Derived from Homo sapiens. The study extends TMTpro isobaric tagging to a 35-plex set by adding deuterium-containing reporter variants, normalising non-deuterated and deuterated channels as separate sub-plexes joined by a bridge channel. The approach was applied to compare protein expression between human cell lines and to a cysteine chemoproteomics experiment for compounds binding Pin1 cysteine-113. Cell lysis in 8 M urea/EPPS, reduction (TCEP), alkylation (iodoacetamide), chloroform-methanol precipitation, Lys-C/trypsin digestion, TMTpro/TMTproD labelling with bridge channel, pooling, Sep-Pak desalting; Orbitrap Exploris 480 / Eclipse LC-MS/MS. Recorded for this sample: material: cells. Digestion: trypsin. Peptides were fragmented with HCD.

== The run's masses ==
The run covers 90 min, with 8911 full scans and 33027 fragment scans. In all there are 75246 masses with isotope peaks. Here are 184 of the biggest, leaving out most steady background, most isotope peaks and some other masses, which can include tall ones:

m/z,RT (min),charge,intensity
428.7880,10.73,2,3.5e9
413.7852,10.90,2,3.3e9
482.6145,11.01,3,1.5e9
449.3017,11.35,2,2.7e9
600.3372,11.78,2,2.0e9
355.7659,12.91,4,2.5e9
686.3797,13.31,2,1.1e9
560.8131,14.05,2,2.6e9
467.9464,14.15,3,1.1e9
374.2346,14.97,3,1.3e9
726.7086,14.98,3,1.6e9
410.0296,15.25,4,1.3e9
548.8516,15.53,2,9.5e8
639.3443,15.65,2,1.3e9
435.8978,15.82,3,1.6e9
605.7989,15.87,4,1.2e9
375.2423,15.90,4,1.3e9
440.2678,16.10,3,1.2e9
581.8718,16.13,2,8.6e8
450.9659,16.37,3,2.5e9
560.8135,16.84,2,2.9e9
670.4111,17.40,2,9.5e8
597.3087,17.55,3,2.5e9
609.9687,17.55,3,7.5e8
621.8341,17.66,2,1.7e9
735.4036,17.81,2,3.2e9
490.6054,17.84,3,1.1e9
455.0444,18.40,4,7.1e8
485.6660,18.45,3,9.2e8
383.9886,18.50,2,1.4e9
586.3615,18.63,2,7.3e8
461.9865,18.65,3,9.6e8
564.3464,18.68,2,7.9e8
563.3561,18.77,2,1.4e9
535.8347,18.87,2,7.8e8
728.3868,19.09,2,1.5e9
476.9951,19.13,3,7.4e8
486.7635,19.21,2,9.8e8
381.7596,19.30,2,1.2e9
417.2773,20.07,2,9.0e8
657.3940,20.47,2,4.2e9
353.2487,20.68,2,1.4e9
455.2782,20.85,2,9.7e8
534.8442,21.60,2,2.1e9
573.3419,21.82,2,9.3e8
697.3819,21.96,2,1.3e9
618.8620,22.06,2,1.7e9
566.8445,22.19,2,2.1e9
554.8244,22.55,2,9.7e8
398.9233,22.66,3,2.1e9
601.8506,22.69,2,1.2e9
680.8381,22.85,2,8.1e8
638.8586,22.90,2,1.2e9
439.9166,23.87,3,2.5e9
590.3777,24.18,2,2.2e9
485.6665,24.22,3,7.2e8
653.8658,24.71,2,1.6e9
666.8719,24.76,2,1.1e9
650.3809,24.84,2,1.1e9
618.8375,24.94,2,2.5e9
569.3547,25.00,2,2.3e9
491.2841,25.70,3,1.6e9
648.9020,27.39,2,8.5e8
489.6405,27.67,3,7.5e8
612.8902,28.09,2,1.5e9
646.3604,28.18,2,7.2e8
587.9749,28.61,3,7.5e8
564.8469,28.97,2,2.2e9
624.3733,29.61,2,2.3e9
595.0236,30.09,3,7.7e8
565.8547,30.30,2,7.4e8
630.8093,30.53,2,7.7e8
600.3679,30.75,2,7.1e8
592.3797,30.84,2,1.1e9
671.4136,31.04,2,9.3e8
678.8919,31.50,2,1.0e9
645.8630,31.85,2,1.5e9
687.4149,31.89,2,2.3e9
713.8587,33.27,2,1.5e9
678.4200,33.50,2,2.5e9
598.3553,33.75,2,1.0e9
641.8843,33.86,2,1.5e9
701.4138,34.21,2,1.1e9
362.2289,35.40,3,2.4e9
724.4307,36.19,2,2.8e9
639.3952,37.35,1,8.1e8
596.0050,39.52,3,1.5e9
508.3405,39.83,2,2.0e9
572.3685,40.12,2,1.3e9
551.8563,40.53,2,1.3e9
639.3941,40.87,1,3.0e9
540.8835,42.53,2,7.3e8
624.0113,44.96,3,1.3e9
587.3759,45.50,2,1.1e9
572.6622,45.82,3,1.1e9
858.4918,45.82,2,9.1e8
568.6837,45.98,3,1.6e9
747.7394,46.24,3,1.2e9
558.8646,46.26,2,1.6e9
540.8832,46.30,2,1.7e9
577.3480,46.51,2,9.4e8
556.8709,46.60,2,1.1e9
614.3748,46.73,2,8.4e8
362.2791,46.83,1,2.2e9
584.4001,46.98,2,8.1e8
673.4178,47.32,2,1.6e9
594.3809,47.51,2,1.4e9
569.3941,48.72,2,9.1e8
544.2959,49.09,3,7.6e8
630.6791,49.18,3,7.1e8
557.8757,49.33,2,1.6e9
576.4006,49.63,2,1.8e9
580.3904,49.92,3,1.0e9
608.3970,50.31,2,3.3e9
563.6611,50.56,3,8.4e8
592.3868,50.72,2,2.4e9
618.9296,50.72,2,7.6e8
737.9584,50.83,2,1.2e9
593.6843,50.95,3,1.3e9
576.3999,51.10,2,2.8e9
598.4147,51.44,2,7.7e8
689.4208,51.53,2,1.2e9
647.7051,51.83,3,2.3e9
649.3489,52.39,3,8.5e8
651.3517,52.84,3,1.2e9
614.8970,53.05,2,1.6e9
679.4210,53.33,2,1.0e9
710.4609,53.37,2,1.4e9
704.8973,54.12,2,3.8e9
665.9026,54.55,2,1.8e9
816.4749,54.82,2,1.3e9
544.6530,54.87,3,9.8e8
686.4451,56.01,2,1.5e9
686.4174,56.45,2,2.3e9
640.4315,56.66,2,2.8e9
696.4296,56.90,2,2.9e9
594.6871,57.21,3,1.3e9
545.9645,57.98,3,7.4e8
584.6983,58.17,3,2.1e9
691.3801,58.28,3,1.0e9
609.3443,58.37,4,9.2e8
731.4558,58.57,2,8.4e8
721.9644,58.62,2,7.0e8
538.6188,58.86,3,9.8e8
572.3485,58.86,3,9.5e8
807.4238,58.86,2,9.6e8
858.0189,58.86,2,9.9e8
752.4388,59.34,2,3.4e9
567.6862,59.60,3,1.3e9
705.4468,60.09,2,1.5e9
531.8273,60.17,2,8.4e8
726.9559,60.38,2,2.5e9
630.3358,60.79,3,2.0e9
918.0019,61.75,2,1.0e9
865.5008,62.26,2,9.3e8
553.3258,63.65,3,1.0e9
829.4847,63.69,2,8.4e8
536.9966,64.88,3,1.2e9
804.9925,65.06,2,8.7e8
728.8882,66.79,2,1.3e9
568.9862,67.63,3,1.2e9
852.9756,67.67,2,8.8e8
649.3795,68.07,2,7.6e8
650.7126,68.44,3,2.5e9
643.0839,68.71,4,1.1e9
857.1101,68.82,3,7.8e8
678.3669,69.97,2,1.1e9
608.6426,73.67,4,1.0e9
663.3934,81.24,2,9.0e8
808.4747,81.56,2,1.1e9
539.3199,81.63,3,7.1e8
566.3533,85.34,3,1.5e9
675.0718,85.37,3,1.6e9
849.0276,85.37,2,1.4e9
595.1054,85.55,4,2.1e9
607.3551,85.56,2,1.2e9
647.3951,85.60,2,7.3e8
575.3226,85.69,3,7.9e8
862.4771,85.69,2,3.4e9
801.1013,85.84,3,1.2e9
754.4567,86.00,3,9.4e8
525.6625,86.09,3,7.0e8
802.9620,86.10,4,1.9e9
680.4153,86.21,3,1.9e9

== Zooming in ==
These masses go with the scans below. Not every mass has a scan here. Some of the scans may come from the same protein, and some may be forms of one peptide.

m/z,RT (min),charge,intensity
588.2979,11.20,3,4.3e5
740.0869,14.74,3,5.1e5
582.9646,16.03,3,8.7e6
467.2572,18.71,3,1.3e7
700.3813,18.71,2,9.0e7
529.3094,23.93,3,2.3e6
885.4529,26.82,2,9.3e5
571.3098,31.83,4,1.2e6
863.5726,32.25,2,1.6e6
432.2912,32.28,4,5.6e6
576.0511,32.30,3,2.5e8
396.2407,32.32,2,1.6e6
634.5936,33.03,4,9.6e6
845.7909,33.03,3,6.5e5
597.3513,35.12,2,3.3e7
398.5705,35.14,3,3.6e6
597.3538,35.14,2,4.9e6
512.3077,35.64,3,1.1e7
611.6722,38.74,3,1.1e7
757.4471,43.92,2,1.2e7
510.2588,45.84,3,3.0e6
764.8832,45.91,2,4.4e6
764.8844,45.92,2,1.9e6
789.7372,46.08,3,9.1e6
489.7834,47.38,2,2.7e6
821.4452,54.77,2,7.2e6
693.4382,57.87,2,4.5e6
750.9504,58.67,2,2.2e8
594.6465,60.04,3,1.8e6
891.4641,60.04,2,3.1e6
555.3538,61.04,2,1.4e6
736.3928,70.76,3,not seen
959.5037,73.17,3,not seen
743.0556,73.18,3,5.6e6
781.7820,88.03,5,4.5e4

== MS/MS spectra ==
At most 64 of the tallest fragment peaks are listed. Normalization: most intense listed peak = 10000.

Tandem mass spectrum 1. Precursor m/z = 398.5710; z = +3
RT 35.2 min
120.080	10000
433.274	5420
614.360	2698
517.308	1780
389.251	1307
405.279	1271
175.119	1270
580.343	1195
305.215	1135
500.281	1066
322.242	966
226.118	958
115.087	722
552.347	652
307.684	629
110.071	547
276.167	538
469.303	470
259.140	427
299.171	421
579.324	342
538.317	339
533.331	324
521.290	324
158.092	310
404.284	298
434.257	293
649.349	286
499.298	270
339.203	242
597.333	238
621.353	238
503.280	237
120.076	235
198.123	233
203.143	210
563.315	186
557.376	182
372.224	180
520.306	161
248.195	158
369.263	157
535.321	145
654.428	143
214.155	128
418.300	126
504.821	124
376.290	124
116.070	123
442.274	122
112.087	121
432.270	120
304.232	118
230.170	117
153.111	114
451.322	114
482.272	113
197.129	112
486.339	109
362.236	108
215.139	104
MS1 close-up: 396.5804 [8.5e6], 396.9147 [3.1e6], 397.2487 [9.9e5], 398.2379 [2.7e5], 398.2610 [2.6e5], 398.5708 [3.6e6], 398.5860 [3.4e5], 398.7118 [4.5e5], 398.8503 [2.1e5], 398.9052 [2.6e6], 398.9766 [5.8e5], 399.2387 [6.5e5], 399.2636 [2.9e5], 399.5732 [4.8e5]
Leading candidate: [TMTpro]-QFPQLTR (prob. 99%)
Source protein: NADH dehydrogenase [ubiquinone] 1 beta subcomplex subunit 2, mitochondrial (NDUFB2, O95178)
Ions assigned: 175.12 [y1], 276.17 [y2], 389.25 [y3], 517.31 [y4], 614.36 [y5], 307.68 [y5++], 433.27 [b1], 580.34 [b2], 158.09 [y1-NH3], 259.14 [y2-NH3], 372.22 [y3-NH3], 499.30 [y4-H2O], 500.28 [y4-NH3], 597.33 [y5-NH3], 299.17 [y5-NH3++], 563.32 [b2-NH3], 405.28 [a1], 552.35 [a2], 197.13 [internal LT-H2O], 198.12 [internal PQ-CO], 215.14 [internal LT], 226.12 [internal PQ], 339.20 [internal PQL], 112.09 [Imm-R-NH3], 120.08 [Imm-F], 305.22 [tag ion]

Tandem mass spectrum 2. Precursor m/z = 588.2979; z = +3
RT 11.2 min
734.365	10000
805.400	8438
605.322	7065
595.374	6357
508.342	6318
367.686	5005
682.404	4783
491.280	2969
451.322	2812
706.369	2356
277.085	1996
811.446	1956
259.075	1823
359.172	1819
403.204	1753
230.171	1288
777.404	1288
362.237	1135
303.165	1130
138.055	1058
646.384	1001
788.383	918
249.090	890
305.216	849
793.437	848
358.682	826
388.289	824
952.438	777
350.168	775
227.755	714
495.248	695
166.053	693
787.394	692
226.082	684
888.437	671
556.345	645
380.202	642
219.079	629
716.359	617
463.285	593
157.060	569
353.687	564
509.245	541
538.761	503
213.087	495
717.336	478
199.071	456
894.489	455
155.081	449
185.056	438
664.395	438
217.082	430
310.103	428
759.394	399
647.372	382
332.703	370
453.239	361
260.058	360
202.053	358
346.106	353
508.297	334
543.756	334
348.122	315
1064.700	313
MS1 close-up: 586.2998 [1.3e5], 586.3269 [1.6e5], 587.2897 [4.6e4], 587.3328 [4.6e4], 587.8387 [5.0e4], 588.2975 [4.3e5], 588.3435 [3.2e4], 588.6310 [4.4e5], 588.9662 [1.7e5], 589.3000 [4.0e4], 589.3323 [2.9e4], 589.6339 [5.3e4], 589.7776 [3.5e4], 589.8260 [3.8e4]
Leading candidate: [TMTpro]-GENEAM[Oxidation]ESSGK[TMTpro] (prob. 99%)
Source protein: CCR4-NOT transcription complex subunit 10 (CNOT10, Q9H9A5)
Ions assigned: 451.32 [y1], 508.34 [y2], 595.37 [y3], 682.40 [y4], 811.45 [y5], 362.24 [b1], 491.28 [b2], 605.32 [b3], 734.37 [b4], 805.40 [b5], 952.44 [b6], 664.40 [y4-H2O], 332.70 [y4-H2O++], 793.44 [y5-H2O], 894.49 [y6-CH4SO], 716.36 [b4-H2O], 717.34 [b4-NH3], 787.39 [b5-H2O], 788.38 [b5-NH3], 888.44 [b6-CH4SO], 463.29 [a2], 706.37 [a4], 777.40 [a5], 199.07 [internal ES-H2O], 217.08 [internal ES], 219.08 [internal AM[Oxidation]], 249.09 [internal M[Oxidation]E-CO], 259.08 [internal M[Oxidation]E-H2O], 277.09 [internal M[Oxidation]E], 348.12 [internal EAM[Oxidation]], 305.22 [tag ion]

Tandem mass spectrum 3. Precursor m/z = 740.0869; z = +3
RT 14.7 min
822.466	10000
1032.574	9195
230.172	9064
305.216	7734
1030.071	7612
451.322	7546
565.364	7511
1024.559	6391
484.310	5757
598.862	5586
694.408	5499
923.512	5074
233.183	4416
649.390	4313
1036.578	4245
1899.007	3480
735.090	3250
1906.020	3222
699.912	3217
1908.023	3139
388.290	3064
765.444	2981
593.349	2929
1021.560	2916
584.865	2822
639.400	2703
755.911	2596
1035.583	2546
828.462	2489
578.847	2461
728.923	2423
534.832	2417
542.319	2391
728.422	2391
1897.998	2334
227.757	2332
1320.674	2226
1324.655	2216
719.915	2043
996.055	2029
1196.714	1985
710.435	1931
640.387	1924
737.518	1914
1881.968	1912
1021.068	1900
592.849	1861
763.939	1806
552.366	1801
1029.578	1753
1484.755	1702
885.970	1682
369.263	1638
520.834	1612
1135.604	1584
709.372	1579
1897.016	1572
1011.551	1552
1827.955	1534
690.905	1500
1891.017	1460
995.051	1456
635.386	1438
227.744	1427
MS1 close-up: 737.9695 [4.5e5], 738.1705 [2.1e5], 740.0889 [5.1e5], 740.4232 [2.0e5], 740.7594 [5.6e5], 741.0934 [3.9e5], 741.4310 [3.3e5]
Leading candidate: [TMTpro]-K[TMTpro]EESTPNNASTK[TMTpro] (prob. 75%); else other (prob. 25%)
Source protein: E3 ubiquitin-protein ligase UBR2 (UBR2, Q8IWV8), if the peptide is right
Ions assigned: 451.32 [y1], 552.37 [y2], 639.40 [y3], 710.44 [y4], 1035.58 [y7], 737.52 [b1], 369.26 [b1++], 305.22 [tag ion]

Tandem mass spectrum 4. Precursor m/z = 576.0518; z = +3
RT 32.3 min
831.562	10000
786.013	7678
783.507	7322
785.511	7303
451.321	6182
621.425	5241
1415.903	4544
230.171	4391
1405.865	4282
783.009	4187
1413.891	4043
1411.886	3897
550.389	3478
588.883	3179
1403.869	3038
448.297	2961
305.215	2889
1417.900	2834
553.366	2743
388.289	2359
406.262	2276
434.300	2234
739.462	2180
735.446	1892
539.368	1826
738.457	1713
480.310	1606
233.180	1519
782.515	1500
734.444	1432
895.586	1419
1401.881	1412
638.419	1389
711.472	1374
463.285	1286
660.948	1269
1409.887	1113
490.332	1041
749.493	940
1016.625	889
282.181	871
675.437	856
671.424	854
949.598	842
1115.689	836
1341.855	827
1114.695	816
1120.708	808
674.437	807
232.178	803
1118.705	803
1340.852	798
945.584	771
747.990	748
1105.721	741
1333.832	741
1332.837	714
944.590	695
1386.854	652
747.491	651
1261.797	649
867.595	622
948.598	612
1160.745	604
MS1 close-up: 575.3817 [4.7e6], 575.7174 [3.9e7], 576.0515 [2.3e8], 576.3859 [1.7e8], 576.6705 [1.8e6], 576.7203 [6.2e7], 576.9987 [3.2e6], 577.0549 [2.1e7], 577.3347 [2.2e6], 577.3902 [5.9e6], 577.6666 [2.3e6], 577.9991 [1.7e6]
Leading candidate: [TMTpro]-TGK[TMTpro]PIAVK[TMTpro] (prob. 99%)
Source protein: Cold shock domain-containing protein E1 (CSDE1, O75534)
Ions assigned: 451.32 [y1], 550.39 [y2], 621.43 [y3], 831.56 [y5], 660.95 [y7++], 406.26 [b1], 463.29 [b2], 895.59 [b3], 448.30 [b3++], 1105.72 [b5], 553.37 [b5++], 588.88 [b6++], 638.42 [b7++], 867.60 [a3], 282.18 [internal PIA], 305.22 [tag ion]

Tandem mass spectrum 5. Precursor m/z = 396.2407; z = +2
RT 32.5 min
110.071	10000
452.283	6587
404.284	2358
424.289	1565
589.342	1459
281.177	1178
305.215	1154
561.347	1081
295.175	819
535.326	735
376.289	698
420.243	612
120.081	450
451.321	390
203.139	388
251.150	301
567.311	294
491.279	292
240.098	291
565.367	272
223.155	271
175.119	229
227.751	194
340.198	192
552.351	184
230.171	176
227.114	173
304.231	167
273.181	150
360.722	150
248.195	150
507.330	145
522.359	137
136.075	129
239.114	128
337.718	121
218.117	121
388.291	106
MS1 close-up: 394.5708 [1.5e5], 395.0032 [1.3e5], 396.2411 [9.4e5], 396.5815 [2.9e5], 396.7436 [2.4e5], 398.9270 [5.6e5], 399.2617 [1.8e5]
Leading candidate: unidentified

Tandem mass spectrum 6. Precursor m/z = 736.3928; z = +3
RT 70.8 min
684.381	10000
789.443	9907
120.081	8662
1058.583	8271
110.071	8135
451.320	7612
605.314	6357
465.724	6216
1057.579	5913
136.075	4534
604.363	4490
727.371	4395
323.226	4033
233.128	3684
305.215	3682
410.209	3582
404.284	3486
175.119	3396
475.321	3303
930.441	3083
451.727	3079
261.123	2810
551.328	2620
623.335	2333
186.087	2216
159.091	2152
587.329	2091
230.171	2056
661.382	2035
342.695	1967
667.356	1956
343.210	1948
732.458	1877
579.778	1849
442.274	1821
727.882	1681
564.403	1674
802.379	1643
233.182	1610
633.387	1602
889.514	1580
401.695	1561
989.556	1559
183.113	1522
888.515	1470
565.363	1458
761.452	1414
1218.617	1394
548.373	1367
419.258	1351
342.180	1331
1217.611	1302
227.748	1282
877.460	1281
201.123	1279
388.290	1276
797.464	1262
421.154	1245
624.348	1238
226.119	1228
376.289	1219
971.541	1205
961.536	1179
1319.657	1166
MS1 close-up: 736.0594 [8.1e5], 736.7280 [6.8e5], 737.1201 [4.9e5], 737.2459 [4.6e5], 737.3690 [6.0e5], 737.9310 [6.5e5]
Leading candidate: [TMTpro]-VAEGQVTC[Carbamidomethyl]PYLPPFPAR at M+1 (prob. 99%)
Source protein: Large ribosomal subunit protein mL38 (MRPL38, Q96DV4)
Ions assigned: 175.12 [y1], 343.21 [y3], 587.33 [y5], 684.38 [y6], 342.70 [y6++], 797.46 [y7], 1057.58 [y9], 1217.61 [y10], 404.28 [b1], 475.32 [b2], 604.36 [b3], 661.38 [b4], 789.44 [b5], 888.52 [b6], 989.56 [b7], 667.36 [y6-NH3], 971.54 [b7-H2O], 376.29 [a1], 633.39 [a4], 761.45 [a5], 342.18 [internal PPF], 421.15 [internal C[Carbamidomethyl]PY], 120.08 [Imm-F], 136.08 [Imm-Y], 305.22 [tag ion], 889.51 [b6 iso1], 1058.58 [y9 iso1], 1218.62 [y10 iso1]

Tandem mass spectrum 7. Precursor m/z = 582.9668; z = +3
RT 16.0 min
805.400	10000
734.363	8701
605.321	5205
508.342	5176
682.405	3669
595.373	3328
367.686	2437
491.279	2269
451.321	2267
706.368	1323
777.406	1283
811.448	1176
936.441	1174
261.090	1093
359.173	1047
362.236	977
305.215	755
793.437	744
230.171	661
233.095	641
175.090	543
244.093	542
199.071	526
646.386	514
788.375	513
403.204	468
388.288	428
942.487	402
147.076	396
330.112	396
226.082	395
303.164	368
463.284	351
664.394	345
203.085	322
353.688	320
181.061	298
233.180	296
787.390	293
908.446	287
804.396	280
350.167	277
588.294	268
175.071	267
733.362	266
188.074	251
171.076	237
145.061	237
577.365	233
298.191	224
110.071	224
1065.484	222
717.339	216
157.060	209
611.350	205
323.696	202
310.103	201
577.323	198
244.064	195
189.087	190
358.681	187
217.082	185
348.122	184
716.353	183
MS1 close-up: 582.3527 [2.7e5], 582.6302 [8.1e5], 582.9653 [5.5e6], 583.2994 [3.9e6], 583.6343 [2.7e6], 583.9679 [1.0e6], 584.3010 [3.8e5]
Against scan 2, this peptide measures about 15.99 Da lighter. Recurring here: scan 2's b3, b4, b5, y1, y2, y3, y4 and y5. Shifted by that mass: scan 2's b6 to 936.44.
Leading candidate: [TMTpro]-GENEAMESSGK[TMTpro] (prob. 99%)
Source protein: CCR4-NOT transcription complex subunit 10 (CNOT10, Q9H9A5)
Ions assigned: 451.32 [y1], 508.34 [y2], 595.37 [y3], 298.19 [y3++], 682.41 [y4], 811.45 [y5], 942.49 [y6], 362.24 [b1], 491.28 [b2], 605.32 [b3], 734.36 [b4], 805.40 [b5], 936.44 [b6], 1065.48 [b7], 577.37 [y3-H2O], 664.39 [y4-H2O], 793.44 [y5-H2O], 588.29 [b3-NH3], 716.35 [b4-H2O], 717.34 [b4-NH3], 787.39 [b5-H2O], 788.38 [b5-NH3], 463.28 [a2], 577.32 [a3], 706.37 [a4], 777.41 [a5], 908.45 [a6], 145.06 [internal SG], 147.08 [internal SS-CO], 157.06 [internal SS-H2O], 175.07 [internal SS], 175.09 [internal AM-CO], 189.09 [internal ES-CO], 199.07 [internal ES-H2O], 203.09 [internal AM], 217.08 [internal ES], 226.08 [internal EN-H2O], 233.10 [internal ME-CO], 244.09 [internal EN], 261.09 [internal ME], 330.11 [internal MES-H2O], 348.12 [internal MES], 305.22 [tag ion]

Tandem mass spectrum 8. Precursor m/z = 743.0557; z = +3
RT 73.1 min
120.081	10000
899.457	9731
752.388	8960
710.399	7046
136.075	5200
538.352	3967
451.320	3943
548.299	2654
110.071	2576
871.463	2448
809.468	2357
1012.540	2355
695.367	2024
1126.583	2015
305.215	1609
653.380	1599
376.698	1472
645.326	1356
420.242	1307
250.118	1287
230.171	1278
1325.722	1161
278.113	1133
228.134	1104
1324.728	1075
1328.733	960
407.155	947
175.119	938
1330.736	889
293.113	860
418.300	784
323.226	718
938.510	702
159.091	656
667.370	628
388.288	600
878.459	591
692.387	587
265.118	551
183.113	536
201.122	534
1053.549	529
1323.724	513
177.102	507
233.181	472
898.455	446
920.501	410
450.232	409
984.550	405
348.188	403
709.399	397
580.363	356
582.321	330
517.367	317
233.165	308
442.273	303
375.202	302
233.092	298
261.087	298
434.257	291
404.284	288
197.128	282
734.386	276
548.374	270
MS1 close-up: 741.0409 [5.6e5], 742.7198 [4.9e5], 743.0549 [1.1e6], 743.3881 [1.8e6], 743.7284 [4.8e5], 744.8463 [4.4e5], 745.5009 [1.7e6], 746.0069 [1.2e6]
Leading candidate: [TMTpro]-DQFGFINYEVGDSK[TMTpro] (prob. 99%)
Source protein: Cold shock domain-containing protein E1 (CSDE1, O75534)
Ions assigned: 451.32 [y1], 538.35 [y2], 653.38 [y3], 710.40 [y4], 809.47 [y5], 938.51 [y6], 420.24 [b1], 548.30 [b2], 695.37 [b3], 752.39 [b4], 899.46 [b5], 1012.54 [b6], 1126.58 [b7], 692.39 [y4-H2O], 920.50 [y6-H2O], 667.37 [a3], 871.46 [a5], 984.55 [a6], 228.13 [internal IN], 250.12 [internal NY-CO], 265.12 [internal YE-CO], 278.11 [internal NY], 293.11 [internal YE], 375.20 [internal FIN], 407.16 [internal NYE], 120.08 [Imm-F], 136.08 [Imm-Y], 305.22 [tag ion]

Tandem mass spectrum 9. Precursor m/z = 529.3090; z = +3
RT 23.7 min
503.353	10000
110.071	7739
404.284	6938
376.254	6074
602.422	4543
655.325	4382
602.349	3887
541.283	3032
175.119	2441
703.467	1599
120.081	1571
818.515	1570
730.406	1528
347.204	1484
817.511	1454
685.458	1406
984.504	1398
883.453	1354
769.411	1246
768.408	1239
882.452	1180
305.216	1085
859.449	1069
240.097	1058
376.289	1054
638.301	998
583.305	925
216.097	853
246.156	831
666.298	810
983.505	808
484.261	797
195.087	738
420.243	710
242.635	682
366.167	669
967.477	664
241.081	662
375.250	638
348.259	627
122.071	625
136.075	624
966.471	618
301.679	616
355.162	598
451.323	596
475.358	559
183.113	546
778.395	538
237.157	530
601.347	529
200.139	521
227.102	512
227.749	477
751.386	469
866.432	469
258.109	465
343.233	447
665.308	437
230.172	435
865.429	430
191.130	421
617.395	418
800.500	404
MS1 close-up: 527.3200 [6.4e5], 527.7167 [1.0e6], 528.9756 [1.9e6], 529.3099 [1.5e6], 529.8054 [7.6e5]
Leading candidate: [TMTpro]-VVVTNLNGHTAR at M+1 (prob. 99%)
Source protein: Elongator complex protein 2 (ELP2, Q6IA86)
Ions assigned: 175.12 [y1], 246.16 [y2], 347.20 [y3], 484.26 [y4], 242.64 [y4++], 541.28 [y5], 655.33 [y6], 768.41 [y7], 882.45 [y8], 983.51 [y9], 404.28 [b1], 503.35 [b2], 602.42 [b3], 703.47 [b4], 817.51 [b5], 638.30 [y6-NH3], 751.39 [y7-NH3], 865.43 [y8-NH3], 966.47 [y9-NH3], 685.46 [b4-H2O], 376.29 [a1], 475.36 [a2], 195.09 [internal GH], 216.10 [internal TN], 110.07 [Imm-H], 305.22 [tag ion], 769.41 [y7 iso1], 818.52 [b5 iso1], 866.43 [y8-NH3 iso1], 883.45 [y8 iso1], 967.48 [y9-NH3 iso1], 984.50 [y9 iso1]

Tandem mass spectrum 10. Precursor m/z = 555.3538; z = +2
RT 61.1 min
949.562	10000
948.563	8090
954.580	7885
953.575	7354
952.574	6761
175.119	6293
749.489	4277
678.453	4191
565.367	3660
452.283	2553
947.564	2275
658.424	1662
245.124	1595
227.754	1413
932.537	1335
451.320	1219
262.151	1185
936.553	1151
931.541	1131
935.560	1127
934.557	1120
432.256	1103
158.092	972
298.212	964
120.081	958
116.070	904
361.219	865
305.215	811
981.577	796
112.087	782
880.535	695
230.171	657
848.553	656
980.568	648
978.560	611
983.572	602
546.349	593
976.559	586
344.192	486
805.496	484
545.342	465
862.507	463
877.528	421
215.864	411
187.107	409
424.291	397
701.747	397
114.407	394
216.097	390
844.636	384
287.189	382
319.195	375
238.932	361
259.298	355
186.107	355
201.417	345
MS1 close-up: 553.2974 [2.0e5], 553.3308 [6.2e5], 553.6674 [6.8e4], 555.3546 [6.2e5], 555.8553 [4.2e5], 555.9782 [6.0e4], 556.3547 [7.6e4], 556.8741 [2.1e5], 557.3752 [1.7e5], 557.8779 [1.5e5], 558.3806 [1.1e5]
Leading candidate: [TMTpro]-FLLAVSR (prob. 80%); else [TMTpro]-FILAVSR (prob. 20%)
Source protein: Elongator complex protein 2 (ELP2, Q6IA86) (or a close relative)
Ions assigned for the leading candidate: 175.12 [y1], 262.15 [y2], 361.22 [y3], 432.26 [y4], 545.34 [y5], 658.42 [y6], 452.28 [b1], 565.37 [b2], 678.45 [b3], 749.49 [b4], 848.55 [b5], 158.09 [y1-NH3], 245.12 [y2-NH3], 344.19 [y3-NH3], 424.29 [a1], 546.35 [p-H2O++], 298.21 [internal LLA], 112.09 [Imm-R-NH3], 120.08 [Imm-F], 305.22 [tag ion]

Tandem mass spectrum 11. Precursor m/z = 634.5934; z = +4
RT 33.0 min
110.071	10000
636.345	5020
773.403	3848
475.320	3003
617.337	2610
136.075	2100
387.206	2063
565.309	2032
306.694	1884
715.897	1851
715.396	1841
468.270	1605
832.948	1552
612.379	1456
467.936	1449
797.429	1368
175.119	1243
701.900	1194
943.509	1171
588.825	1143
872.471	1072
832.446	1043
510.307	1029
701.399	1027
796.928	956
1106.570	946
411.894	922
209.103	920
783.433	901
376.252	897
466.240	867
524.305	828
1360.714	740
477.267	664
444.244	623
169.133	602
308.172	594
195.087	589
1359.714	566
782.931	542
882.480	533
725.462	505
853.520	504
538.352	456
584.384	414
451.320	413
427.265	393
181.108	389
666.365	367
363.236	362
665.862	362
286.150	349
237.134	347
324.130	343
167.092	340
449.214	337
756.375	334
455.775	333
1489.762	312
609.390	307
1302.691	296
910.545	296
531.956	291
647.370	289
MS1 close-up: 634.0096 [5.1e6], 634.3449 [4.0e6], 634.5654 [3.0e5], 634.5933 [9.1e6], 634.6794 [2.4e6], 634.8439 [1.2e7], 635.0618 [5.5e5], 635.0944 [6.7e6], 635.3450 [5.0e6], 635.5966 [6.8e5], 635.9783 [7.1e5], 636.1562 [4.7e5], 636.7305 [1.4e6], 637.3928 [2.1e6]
Leading candidate: [TMTpro]-AVHLQGHEGPVYAVHAVYQR (prob. 99%)
Source protein: Elongator complex protein 2 (ELP2, Q6IA86)
Ions assigned: 175.12 [y1], 466.24 [y3], 565.31 [y4], 636.35 [y5], 773.40 [y6], 387.21 [y6++], 872.47 [y7], 943.51 [y8], 1106.57 [y9], 1302.69 [y11], 1359.71 [y12], 376.25 [b1], 475.32 [b2], 612.38 [b3], 306.69 [b3++], 725.46 [b4], 363.24 [b4++], 853.52 [b5], 427.27 [b5++], 910.55 [b6], 455.78 [b6++], 524.31 [b7++], 588.83 [b8++], 617.34 [b9++], 411.89 [b9+++], 665.86 [b10++], 444.24 [b10+++], 715.40 [b11++], 477.27 [b11+++], 796.93 [b12++], 832.45 [b13++], 286.15 [y2-NH3], 449.21 [y3-NH3], 756.38 [y6-NH3], 584.38 [a3], 167.09 [internal GH-CO], 181.11 [internal HA-CO], 195.09 [internal GH], 209.10 [internal HA], 237.13 [internal VH], 308.17 [internal AVH], 324.13 [internal GHE], 110.07 [Imm-H], 136.08 [Imm-Y], 666.37 [b10++ iso1], 715.90 [b11++ iso1], 797.43 [b12++ iso1], 832.95 [b13++ iso1], 1360.71 [y12 iso1]

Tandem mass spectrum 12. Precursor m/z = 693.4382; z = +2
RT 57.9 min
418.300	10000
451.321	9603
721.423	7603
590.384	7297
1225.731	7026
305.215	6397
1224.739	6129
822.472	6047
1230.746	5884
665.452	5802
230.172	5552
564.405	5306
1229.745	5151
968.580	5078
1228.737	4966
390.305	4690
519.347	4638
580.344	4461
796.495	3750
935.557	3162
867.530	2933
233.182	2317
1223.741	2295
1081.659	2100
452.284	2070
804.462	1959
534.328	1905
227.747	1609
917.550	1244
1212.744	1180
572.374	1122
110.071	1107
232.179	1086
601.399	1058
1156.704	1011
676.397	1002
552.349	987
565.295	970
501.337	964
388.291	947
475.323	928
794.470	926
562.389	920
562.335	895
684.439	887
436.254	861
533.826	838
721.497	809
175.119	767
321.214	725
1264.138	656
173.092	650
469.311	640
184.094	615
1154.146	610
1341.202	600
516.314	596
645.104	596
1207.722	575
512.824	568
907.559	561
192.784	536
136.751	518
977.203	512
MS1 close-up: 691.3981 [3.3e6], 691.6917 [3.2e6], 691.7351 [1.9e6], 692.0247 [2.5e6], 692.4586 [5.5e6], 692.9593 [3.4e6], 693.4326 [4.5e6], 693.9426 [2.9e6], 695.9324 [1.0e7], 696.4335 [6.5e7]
Leading candidate: [TMTpro]-LTAMTLK[TMTpro] (prob. 99%)
Source protein: Nocturnin (NOCT, Q9UK39)
Ions assigned: 451.32 [y1], 564.41 [y2], 665.45 [y3], 796.50 [y4], 867.53 [y5], 968.58 [y6], 418.30 [b1], 519.35 [b2], 590.38 [b3], 721.42 [b4], 822.47 [b5], 935.56 [b6], 501.34 [b2-H2O], 572.37 [b3-H2O], 804.46 [b5-H2O], 917.55 [b6-H2O], 390.31 [a1], 562.39 [a3], 907.56 [a6], 684.44 [p-H2O++], 173.09 [internal TA], 305.22 [tag ion]

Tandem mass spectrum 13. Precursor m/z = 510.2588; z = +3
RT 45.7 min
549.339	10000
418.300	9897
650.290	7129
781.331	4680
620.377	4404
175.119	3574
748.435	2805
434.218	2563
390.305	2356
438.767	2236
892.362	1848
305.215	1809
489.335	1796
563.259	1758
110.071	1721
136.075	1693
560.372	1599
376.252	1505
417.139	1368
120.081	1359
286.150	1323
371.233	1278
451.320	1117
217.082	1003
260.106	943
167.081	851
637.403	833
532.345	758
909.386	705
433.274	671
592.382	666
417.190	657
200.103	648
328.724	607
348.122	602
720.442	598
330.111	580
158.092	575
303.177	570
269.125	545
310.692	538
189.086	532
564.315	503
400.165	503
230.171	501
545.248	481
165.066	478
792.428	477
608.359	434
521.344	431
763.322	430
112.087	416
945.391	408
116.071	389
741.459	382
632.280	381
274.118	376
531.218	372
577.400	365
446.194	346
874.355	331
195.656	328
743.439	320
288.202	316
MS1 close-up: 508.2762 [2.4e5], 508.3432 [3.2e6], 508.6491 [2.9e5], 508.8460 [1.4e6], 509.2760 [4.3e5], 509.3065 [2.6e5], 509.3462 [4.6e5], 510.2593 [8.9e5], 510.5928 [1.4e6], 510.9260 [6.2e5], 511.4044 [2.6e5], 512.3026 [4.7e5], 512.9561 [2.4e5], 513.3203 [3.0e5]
Leading candidate: [TMTpro]-IMAQMSEMQR (prob. 99%)
Source protein: E3 ubiquitin-protein ligase UBR2 (UBR2, Q8IWV8)
Ions assigned: 175.12 [y1], 303.18 [y2], 434.22 [y3], 563.26 [y4], 650.29 [y5], 781.33 [y6], 909.39 [y7], 418.30 [b1], 549.34 [b2], 620.38 [b3], 748.44 [b4], 158.09 [y1-NH3], 286.15 [y2-NH3], 417.19 [y3-NH3], 545.25 [y4-H2O], 632.28 [y5-H2O], 763.32 [y6-H2O], 892.36 [y7-NH3], 446.19 [y7-H2O++], 390.31 [a1], 521.34 [a2], 592.38 [a3], 720.44 [a4], 189.09 [internal SE-CO], 200.10 [internal AQ], 217.08 [internal SE], 260.11 [internal QM], 330.11 [internal MSE-H2O], 348.12 [internal MSE], 112.09 [Imm-R-NH3], 305.22 [tag ion]

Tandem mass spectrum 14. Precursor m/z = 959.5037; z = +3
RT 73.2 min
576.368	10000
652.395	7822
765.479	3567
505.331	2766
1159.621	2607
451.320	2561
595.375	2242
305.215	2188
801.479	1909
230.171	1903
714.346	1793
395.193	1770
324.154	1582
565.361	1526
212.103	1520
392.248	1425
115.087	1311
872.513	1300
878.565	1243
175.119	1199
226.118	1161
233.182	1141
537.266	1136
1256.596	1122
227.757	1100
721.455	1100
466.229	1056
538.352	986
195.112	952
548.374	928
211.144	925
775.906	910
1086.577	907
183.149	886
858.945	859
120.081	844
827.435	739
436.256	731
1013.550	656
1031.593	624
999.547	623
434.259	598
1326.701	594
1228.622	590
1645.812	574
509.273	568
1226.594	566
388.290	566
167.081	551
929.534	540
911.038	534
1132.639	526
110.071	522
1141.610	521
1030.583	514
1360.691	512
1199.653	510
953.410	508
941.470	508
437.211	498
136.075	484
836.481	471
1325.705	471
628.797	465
Leading candidate: [TMTpro]-MYDLNSNNPNPIISYDGVNK[TMTpro] (prob. 90%)
Source protein: Target of rapamycin complex subunit LST8 (MLST8, Q9BVC4)
Ions assigned: 451.32 [y1], 565.36 [y2], 721.46 [y4], 836.48 [y5], 999.55 [y6], 1086.58 [y7], 1199.65 [y8], 436.26 [b1], 714.35 [b3], 827.44 [b4], 941.47 [b5], 1256.60 [b8], 136.08 [Imm-Y], 305.22 [tag ion]

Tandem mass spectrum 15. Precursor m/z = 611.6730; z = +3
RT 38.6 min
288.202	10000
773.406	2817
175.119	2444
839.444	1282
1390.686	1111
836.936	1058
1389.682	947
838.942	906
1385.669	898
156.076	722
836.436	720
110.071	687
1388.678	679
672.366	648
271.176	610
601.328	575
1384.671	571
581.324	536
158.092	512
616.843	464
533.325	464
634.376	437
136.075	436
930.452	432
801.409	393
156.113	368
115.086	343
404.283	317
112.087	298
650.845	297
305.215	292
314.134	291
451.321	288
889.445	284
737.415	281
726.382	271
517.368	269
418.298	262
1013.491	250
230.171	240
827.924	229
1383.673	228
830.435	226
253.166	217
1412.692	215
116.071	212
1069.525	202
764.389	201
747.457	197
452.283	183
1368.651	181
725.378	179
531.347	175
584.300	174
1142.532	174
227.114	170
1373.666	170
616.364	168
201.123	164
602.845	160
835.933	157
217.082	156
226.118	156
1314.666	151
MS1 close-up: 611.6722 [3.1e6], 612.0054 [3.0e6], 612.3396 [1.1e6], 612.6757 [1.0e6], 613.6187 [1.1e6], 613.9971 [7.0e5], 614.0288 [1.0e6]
Leading candidate: [TMTpro]-VETLREEAPTDLR (prob. 99%)
Source protein: BSD domain-containing protein 1 (BSDC1, Q9NW68)
Ions assigned: 175.12 [y1], 288.20 [y2], 601.33 [y5], 672.37 [y6], 801.41 [y7], 930.45 [y8], 650.85 [y11++], 404.28 [b1], 533.33 [b2], 634.38 [b3], 747.46 [b4], 452.28 [b5++], 581.32 [b7++], 616.84 [b8++], 773.41 [b11++], 158.09 [y1-NH3], 271.18 [y2-NH3], 584.30 [y5-NH3], 1069.53 [y9-NH3], 1412.69 [y12-NH3], 616.36 [b3-H2O], 217.08 [internal TD], 314.13 [internal PTD], 112.09 [Imm-R-NH3], 305.22 [tag ion]

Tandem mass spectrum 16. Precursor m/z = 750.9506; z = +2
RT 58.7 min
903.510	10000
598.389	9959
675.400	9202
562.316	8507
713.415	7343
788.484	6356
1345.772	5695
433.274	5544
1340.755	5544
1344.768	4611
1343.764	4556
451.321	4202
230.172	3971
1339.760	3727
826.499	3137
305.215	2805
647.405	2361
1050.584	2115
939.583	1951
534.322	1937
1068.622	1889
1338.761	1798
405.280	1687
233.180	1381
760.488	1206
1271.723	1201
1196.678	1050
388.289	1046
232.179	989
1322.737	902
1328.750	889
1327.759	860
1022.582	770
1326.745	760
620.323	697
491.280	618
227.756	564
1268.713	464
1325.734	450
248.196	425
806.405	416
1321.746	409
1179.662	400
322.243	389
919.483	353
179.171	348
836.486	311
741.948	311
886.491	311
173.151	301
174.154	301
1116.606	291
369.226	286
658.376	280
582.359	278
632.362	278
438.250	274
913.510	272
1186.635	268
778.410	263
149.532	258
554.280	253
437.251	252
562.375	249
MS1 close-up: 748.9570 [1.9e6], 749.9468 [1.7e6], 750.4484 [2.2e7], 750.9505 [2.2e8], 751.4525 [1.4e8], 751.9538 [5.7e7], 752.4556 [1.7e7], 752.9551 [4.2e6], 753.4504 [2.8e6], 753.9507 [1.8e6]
Leading candidate: [TMTpro]-QELIDFK[TMTpro] (prob. 50%); else [TMTpro]-QELLDFK[TMTpro] (prob. 50%)
Source protein: Cullin-4B (CUL4B, Q13620) (or a close relative)
Ions assigned for the leading candidate: 451.32 [y1], 598.39 [y2], 713.42 [y3], 826.50 [y4], 939.58 [y5], 1068.62 [y6], 433.27 [b1], 562.32 [b2], 675.40 [b3], 788.48 [b4], 903.51 [b5], 1050.58 [b6], 658.38 [b3-NH3], 886.49 [b5-NH3], 405.28 [a1], 534.32 [a2], 647.41 [a3], 760.49 [a4], 1022.58 [a6], 741.95 [p-H2O++], 305.22 [tag ion]

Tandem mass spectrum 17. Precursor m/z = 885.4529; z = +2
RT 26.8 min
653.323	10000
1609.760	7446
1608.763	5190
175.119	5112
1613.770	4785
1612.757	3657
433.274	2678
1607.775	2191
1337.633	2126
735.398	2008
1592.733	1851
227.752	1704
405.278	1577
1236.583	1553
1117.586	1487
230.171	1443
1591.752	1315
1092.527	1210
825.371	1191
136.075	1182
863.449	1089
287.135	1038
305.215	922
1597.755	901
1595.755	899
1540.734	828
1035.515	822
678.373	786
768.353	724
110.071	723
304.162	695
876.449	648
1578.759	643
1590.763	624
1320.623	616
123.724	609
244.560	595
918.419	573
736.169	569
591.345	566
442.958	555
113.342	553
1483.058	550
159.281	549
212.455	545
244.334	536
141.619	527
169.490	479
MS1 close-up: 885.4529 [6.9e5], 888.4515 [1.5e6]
Leading candidate: [TMTpro]-QTGSGPLGN[Deamidated]SYVER (prob. 99%)
Source protein: Death domain-associated protein 6 (DAXX, Q9UER7)
Ions assigned: 175.12 [y1], 304.16 [y2], 653.32 [y5], 768.35 [y6], 825.37 [y7], 1035.52 [y9], 1092.53 [y10], 1236.58 [y12], 1337.63 [y13], 433.27 [b1], 591.35 [b3], 678.37 [b4], 735.40 [b5], 1117.59 [b9], 287.14 [y2-NH3], 1320.62 [y13-NH3], 1578.76 [b13-NH3], 405.28 [a1], 876.45 [p-H2O++], 136.08 [Imm-Y], 305.22 [tag ion]

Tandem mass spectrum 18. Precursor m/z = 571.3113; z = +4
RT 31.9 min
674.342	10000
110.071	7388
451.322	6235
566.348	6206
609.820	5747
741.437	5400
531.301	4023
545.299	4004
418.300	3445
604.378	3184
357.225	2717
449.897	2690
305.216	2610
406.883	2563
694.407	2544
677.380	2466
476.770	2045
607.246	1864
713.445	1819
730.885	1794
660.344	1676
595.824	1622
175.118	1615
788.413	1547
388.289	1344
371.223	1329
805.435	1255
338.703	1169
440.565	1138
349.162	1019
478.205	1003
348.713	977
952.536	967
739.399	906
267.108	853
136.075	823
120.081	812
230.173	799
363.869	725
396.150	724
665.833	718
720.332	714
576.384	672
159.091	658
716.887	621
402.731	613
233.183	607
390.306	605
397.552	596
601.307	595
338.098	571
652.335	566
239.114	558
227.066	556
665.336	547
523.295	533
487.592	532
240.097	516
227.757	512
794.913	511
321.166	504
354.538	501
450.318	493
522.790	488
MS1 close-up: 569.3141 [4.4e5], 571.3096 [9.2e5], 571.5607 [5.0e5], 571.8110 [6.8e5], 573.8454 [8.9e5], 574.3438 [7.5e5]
Leading candidate: [TMTpro]-LWHPNHEELQQDK[TMTpro] (prob. 99%)
Source protein: Transcriptional adapter 1 (TADA1, Q96BN2)
Ions assigned: 451.32 [y1], 566.35 [y2], 694.41 [y3], 418.30 [b1], 604.38 [b2], 741.44 [b3], 371.22 [b3++], 952.54 [b5], 476.77 [b5++], 545.30 [b6++], 363.87 [b6+++], 609.82 [b7++], 406.88 [b7+++], 674.34 [b8++], 449.90 [b8+++], 730.89 [b9++], 487.59 [b9+++], 794.91 [b10++], 677.38 [y3-NH3], 338.70 [y3-H2O++], 805.44 [y4-NH3], 402.73 [y4-H2O++], 601.31 [b7-NH3++], 665.34 [b8-H2O++], 665.83 [b8-NH3++], 390.31 [a1], 576.38 [a2], 713.45 [a3], 239.11 [internal HE-CO], 267.11 [internal HE], 349.16 [internal HPN], 396.15 [internal HEE], 478.21 [internal PNHE], 607.25 [internal PNHEE], 720.33 [internal PNHEEL], 110.07 [Imm-H], 159.09 [Imm-W], 305.22 [tag ion]

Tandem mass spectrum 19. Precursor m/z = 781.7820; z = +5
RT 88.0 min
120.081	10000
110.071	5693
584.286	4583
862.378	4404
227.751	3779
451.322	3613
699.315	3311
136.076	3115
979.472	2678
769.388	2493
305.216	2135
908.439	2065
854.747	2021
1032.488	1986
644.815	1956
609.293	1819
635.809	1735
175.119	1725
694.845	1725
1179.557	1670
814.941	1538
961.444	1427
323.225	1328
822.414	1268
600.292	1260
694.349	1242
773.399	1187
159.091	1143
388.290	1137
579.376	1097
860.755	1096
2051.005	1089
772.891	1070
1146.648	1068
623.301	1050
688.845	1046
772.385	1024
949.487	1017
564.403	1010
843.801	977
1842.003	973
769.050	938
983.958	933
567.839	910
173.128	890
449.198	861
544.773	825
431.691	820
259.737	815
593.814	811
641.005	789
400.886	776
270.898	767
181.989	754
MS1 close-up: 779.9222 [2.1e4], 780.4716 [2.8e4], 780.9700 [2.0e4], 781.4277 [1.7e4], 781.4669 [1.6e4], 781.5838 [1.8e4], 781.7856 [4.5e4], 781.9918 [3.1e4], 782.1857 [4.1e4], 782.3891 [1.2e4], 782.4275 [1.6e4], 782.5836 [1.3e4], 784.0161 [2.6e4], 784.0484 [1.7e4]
Leading candidate: [TMTpro]-VEMEDAHTAVVGIPHGLEDWSFFAVYDGHAGSR at M+1 (prob. 90%)
Source protein: Protein phosphatase 1B (PPM1B, O75688)
Ions assigned: 175.12 [y1], 584.29 [y6], 699.32 [y7], 862.38 [y8], 431.69 [y8++], 961.44 [y9], 1032.49 [y10], 1179.56 [y11], 908.44 [b5], 979.47 [b6], 609.29 [b8++], 644.82 [b9++], 694.35 [b10++], 772.39 [b12++], 769.05 [b19+++], 600.29 [b8-H2O++], 635.81 [b9-H2O++], 110.07 [Imm-H], 120.08 [Imm-F], 136.08 [Imm-Y], 159.09 [Imm-W], 305.22 [tag ion], 694.85 [b10++ iso1], 769.39 [b19+++ iso1], 772.89 [b12++ iso1], 773.40 [b12++ iso2]

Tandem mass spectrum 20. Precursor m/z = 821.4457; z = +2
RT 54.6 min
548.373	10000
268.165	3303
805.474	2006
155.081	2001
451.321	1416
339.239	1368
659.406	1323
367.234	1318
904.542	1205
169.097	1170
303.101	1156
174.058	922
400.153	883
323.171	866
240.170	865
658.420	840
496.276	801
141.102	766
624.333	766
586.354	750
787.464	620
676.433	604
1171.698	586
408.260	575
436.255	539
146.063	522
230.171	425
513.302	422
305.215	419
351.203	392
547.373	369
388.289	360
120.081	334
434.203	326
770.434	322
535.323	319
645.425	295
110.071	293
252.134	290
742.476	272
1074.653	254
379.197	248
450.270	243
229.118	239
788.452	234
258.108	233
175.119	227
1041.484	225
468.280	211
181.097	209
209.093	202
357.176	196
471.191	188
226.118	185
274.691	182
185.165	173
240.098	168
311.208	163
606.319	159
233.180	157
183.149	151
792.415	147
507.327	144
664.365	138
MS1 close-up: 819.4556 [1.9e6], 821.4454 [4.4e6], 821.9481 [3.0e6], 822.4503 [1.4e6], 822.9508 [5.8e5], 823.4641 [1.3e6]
Leading candidate: [Acetyl]-MEPAPGLVEQPK[TMTpro] (prob. 99%)
Source protein: Probable inactive tRNA-specific adenosine deaminase-like protein 3 (ADAT3, Q96EY9)
Ions assigned: 451.32 [y1], 548.37 [y2], 676.43 [y3], 805.47 [y4], 904.54 [y5], 1074.65 [y7], 1171.70 [y8], 586.35 [y8++], 174.06 [b1], 303.10 [b2], 400.15 [b3], 471.19 [b4], 658.42 [y3-H2O], 659.41 [y3-NH3], 787.46 [y4-H2O], 788.45 [y4-NH3], 146.06 [a1], 141.10 [internal PA-CO], 155.08 [internal PG], 169.10 [internal PA], 226.12 [internal QP], 229.12 [internal VE], 240.10 [internal EQ-H2O], 258.11 [internal EQ], 268.17 [internal PGL], 323.17 [internal PAPG], 357.18 [internal VEQ], 367.23 [internal PGLV], 436.26 [internal PAPGL], 496.28 [internal PGLVE], 535.32 [internal PAPGLV], 624.33 [internal PGLVEQ], 305.22 [tag ion]

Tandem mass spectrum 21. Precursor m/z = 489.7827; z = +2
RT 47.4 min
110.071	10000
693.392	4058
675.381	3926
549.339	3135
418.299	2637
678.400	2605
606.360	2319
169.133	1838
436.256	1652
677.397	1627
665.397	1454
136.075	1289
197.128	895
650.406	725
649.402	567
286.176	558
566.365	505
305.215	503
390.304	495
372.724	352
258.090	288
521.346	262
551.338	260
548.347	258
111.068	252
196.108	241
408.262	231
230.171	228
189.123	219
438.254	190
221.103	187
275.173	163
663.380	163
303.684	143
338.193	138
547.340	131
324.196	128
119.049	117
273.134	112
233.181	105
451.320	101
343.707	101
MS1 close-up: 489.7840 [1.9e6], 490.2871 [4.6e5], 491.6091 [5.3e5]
Leading candidate: [TMTpro]-LMGSPVA (prob. 95%)
Source protein: Serine/Arginine-related protein 53 (RSRC1, Q96IZ7)
Ions assigned: 189.12 [y2], 286.18 [y3], 418.30 [b1], 549.34 [b2], 606.36 [b3], 693.39 [b4], 675.38 [b4-H2O], 390.30 [a1], 521.35 [a2], 665.40 [a4], 305.22 [tag ion]

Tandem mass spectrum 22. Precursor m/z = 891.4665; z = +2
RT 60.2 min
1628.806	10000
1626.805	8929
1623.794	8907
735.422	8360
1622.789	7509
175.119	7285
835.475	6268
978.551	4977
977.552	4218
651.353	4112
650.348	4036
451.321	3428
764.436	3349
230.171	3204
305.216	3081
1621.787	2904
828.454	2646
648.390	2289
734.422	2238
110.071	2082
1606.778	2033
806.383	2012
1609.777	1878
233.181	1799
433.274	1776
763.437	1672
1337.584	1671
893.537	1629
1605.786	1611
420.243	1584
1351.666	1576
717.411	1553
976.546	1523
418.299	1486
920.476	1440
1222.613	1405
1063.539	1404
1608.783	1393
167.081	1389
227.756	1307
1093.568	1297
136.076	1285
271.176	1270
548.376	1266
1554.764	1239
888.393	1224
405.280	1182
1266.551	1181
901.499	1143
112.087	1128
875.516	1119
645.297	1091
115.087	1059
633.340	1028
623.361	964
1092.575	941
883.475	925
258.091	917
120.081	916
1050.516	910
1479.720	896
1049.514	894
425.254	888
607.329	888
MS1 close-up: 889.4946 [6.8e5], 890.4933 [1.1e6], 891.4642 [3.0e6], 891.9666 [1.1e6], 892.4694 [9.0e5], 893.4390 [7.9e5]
Leading candidate: [TMTpro]-QEEDLETMTILR (prob. 90%)
Source protein: Optineurin (OPTN, Q96CV9)
Ions assigned: 175.12 [y1], 734.42 [y6], 976.55 [y8], 433.27 [b1], 806.38 [b4], 271.18 [y2-NH3], 405.28 [a1], 112.09 [Imm-R-NH3], 305.22 [tag ion]

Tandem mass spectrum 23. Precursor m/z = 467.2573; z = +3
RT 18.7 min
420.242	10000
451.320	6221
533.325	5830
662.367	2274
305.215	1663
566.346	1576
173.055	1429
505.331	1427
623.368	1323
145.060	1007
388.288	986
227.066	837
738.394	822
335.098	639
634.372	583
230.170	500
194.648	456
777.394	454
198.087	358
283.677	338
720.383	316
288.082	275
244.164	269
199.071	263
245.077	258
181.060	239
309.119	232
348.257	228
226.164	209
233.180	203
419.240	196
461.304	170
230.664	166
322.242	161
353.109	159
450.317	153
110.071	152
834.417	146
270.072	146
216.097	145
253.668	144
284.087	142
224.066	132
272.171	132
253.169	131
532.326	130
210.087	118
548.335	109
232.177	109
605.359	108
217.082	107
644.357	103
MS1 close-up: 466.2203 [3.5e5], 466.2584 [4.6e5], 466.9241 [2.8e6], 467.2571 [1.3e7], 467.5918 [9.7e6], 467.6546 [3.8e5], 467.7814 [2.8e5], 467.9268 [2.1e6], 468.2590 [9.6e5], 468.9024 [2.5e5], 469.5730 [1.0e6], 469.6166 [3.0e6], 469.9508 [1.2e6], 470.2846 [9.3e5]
Leading candidate: [TMTpro]-DIEDGDK[TMTpro] (prob. 98%)
Source protein: Cullin-4B (CUL4B, Q13620)
Ions assigned: 451.32 [y1], 226.16 [y1++], 566.35 [y2], 283.68 [y2++], 623.37 [y3], 738.39 [y4], 420.24 [b1], 533.33 [b2], 662.37 [b3], 777.39 [b4], 834.42 [b5], 548.34 [y2-H2O], 605.36 [y3-H2O], 720.38 [y4-H2O], 644.36 [b3-H2O], 505.33 [a2], 634.37 [a3], 145.06 [internal DG-CO], 173.06 [internal DG], 217.08 [internal ED-CO], 227.07 [internal ED-H2O], 245.08 [internal ED], 288.08 [internal DGD], 305.22 [tag ion]

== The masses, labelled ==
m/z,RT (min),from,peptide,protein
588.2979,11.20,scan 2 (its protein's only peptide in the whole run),[TMTpro]-GENEAM[Oxidation]ESSGK[TMTpro],CNOT10 (rests on one peptide)
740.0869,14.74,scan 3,[TMTpro]-K[TMTpro]EESTPNNASTK[TMTpro] (uncertain),"UBR2, if the peptide is right"
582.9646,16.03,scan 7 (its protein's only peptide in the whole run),[TMTpro]-GENEAMESSGK[TMTpro],CNOT10 (rests on one peptide)
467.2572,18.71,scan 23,[TMTpro]-DIEDGDK[TMTpro],CUL4B
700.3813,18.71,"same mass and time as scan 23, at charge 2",[TMTpro]-DIEDGDK[TMTpro],CUL4B
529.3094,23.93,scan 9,[TMTpro]-VVVTNLNGHTAR at M+1,ELP2
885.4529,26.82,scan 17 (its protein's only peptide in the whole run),[TMTpro]-QTGSGPLGN[Deamidated]SYVER,DAXX (rests on one peptide)
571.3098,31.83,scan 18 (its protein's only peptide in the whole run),[TMTpro]-LWHPNHEELQQDK[TMTpro],TADA1 (rests on one peptide)
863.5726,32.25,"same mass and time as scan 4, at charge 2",[TMTpro]-TGK[TMTpro]PIAVK[TMTpro],CSDE1
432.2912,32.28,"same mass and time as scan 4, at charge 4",[TMTpro]-TGK[TMTpro]PIAVK[TMTpro],CSDE1
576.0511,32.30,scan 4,[TMTpro]-TGK[TMTpro]PIAVK[TMTpro],CSDE1
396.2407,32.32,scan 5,unknown,-
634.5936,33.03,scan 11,[TMTpro]-AVHLQGHEGPVYAVHAVYQR,ELP2
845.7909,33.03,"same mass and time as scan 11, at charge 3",[TMTpro]-AVHLQGHEGPVYAVHAVYQR,ELP2
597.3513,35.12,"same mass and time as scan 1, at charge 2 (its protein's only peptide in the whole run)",[TMTpro]-QFPQLTR,NDUFB2 (rests on one peptide)
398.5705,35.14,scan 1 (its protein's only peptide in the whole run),[TMTpro]-QFPQLTR,NDUFB2 (rests on one peptide)
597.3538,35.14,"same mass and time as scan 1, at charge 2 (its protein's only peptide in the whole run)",[TMTpro]-QFPQLTR,NDUFB2 (rests on one peptide)
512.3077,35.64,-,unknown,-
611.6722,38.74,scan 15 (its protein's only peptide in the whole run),[TMTpro]-VETLREEAPTDLR,BSDC1 (rests on one peptide)
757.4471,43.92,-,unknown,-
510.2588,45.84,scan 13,[TMTpro]-IMAQMSEMQR,UBR2
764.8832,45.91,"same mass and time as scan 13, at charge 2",[TMTpro]-IMAQMSEMQR,UBR2
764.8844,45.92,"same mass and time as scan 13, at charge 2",[TMTpro]-IMAQMSEMQR,UBR2
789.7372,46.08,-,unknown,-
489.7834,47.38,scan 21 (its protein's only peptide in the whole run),[TMTpro]-LMGSPVA,RSRC1 (rests on one peptide)
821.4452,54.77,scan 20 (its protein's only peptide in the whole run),[Acetyl]-MEPAPGLVEQPK[TMTpro],ADAT3 (rests on one peptide)
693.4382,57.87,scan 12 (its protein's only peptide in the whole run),[TMTpro]-LTAMTLK[TMTpro],NOCT (rests on one peptide)
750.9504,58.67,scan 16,[TMTpro]-QELIDFK[TMTpro] (I or L uncertain),CUL4B (or a close relative)
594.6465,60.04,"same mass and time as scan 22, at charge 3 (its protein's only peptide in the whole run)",[TMTpro]-QEEDLETMTILR,OPTN (rests on one peptide)
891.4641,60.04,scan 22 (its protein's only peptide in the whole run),[TMTpro]-QEEDLETMTILR,OPTN (rests on one peptide)
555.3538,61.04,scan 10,[TMTpro]-FLLAVSR (I or L uncertain),ELP2 (or a close relative)
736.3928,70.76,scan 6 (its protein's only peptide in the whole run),[TMTpro]-VAEGQVTC[Carbamidomethyl]PYLPPFPAR at M+1,MRPL38 (rests on one peptide)
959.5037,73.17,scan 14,[TMTpro]-MYDLNSNNPNPIISYDGVNK[TMTpro],MLST8
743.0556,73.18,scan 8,[TMTpro]-DQFGFINYEVGDSK[TMTpro],CSDE1
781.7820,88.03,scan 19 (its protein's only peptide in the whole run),[TMTpro]-VEMEDAHTAVVGIPHGLEDWSFFAVYDGHAGSR at M+1,PPM1B (rests on one peptide)

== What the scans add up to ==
- Scans 4 and 8: 2 peptides of Cold shock domain-containing protein E1 (CSDE1, O75534). These scans cover residues 79-86 and 683-696 of its 798 residues.
- Scans 9, 10 and 11: 3 peptides of Elongator complex protein 2 (ELP2, Q6IA86). These scans cover residues 49-60, 100-119 and 628-634 of its 826 residues. 1 of the peptides could also come from a close relative.
- Scans 16 and 23: 2 peptides of Cullin-4B (CUL4B, Q13620). These scans cover residues 517-523 and 801-807 of its 913 residues. 1 of the peptides could also come from a close relative.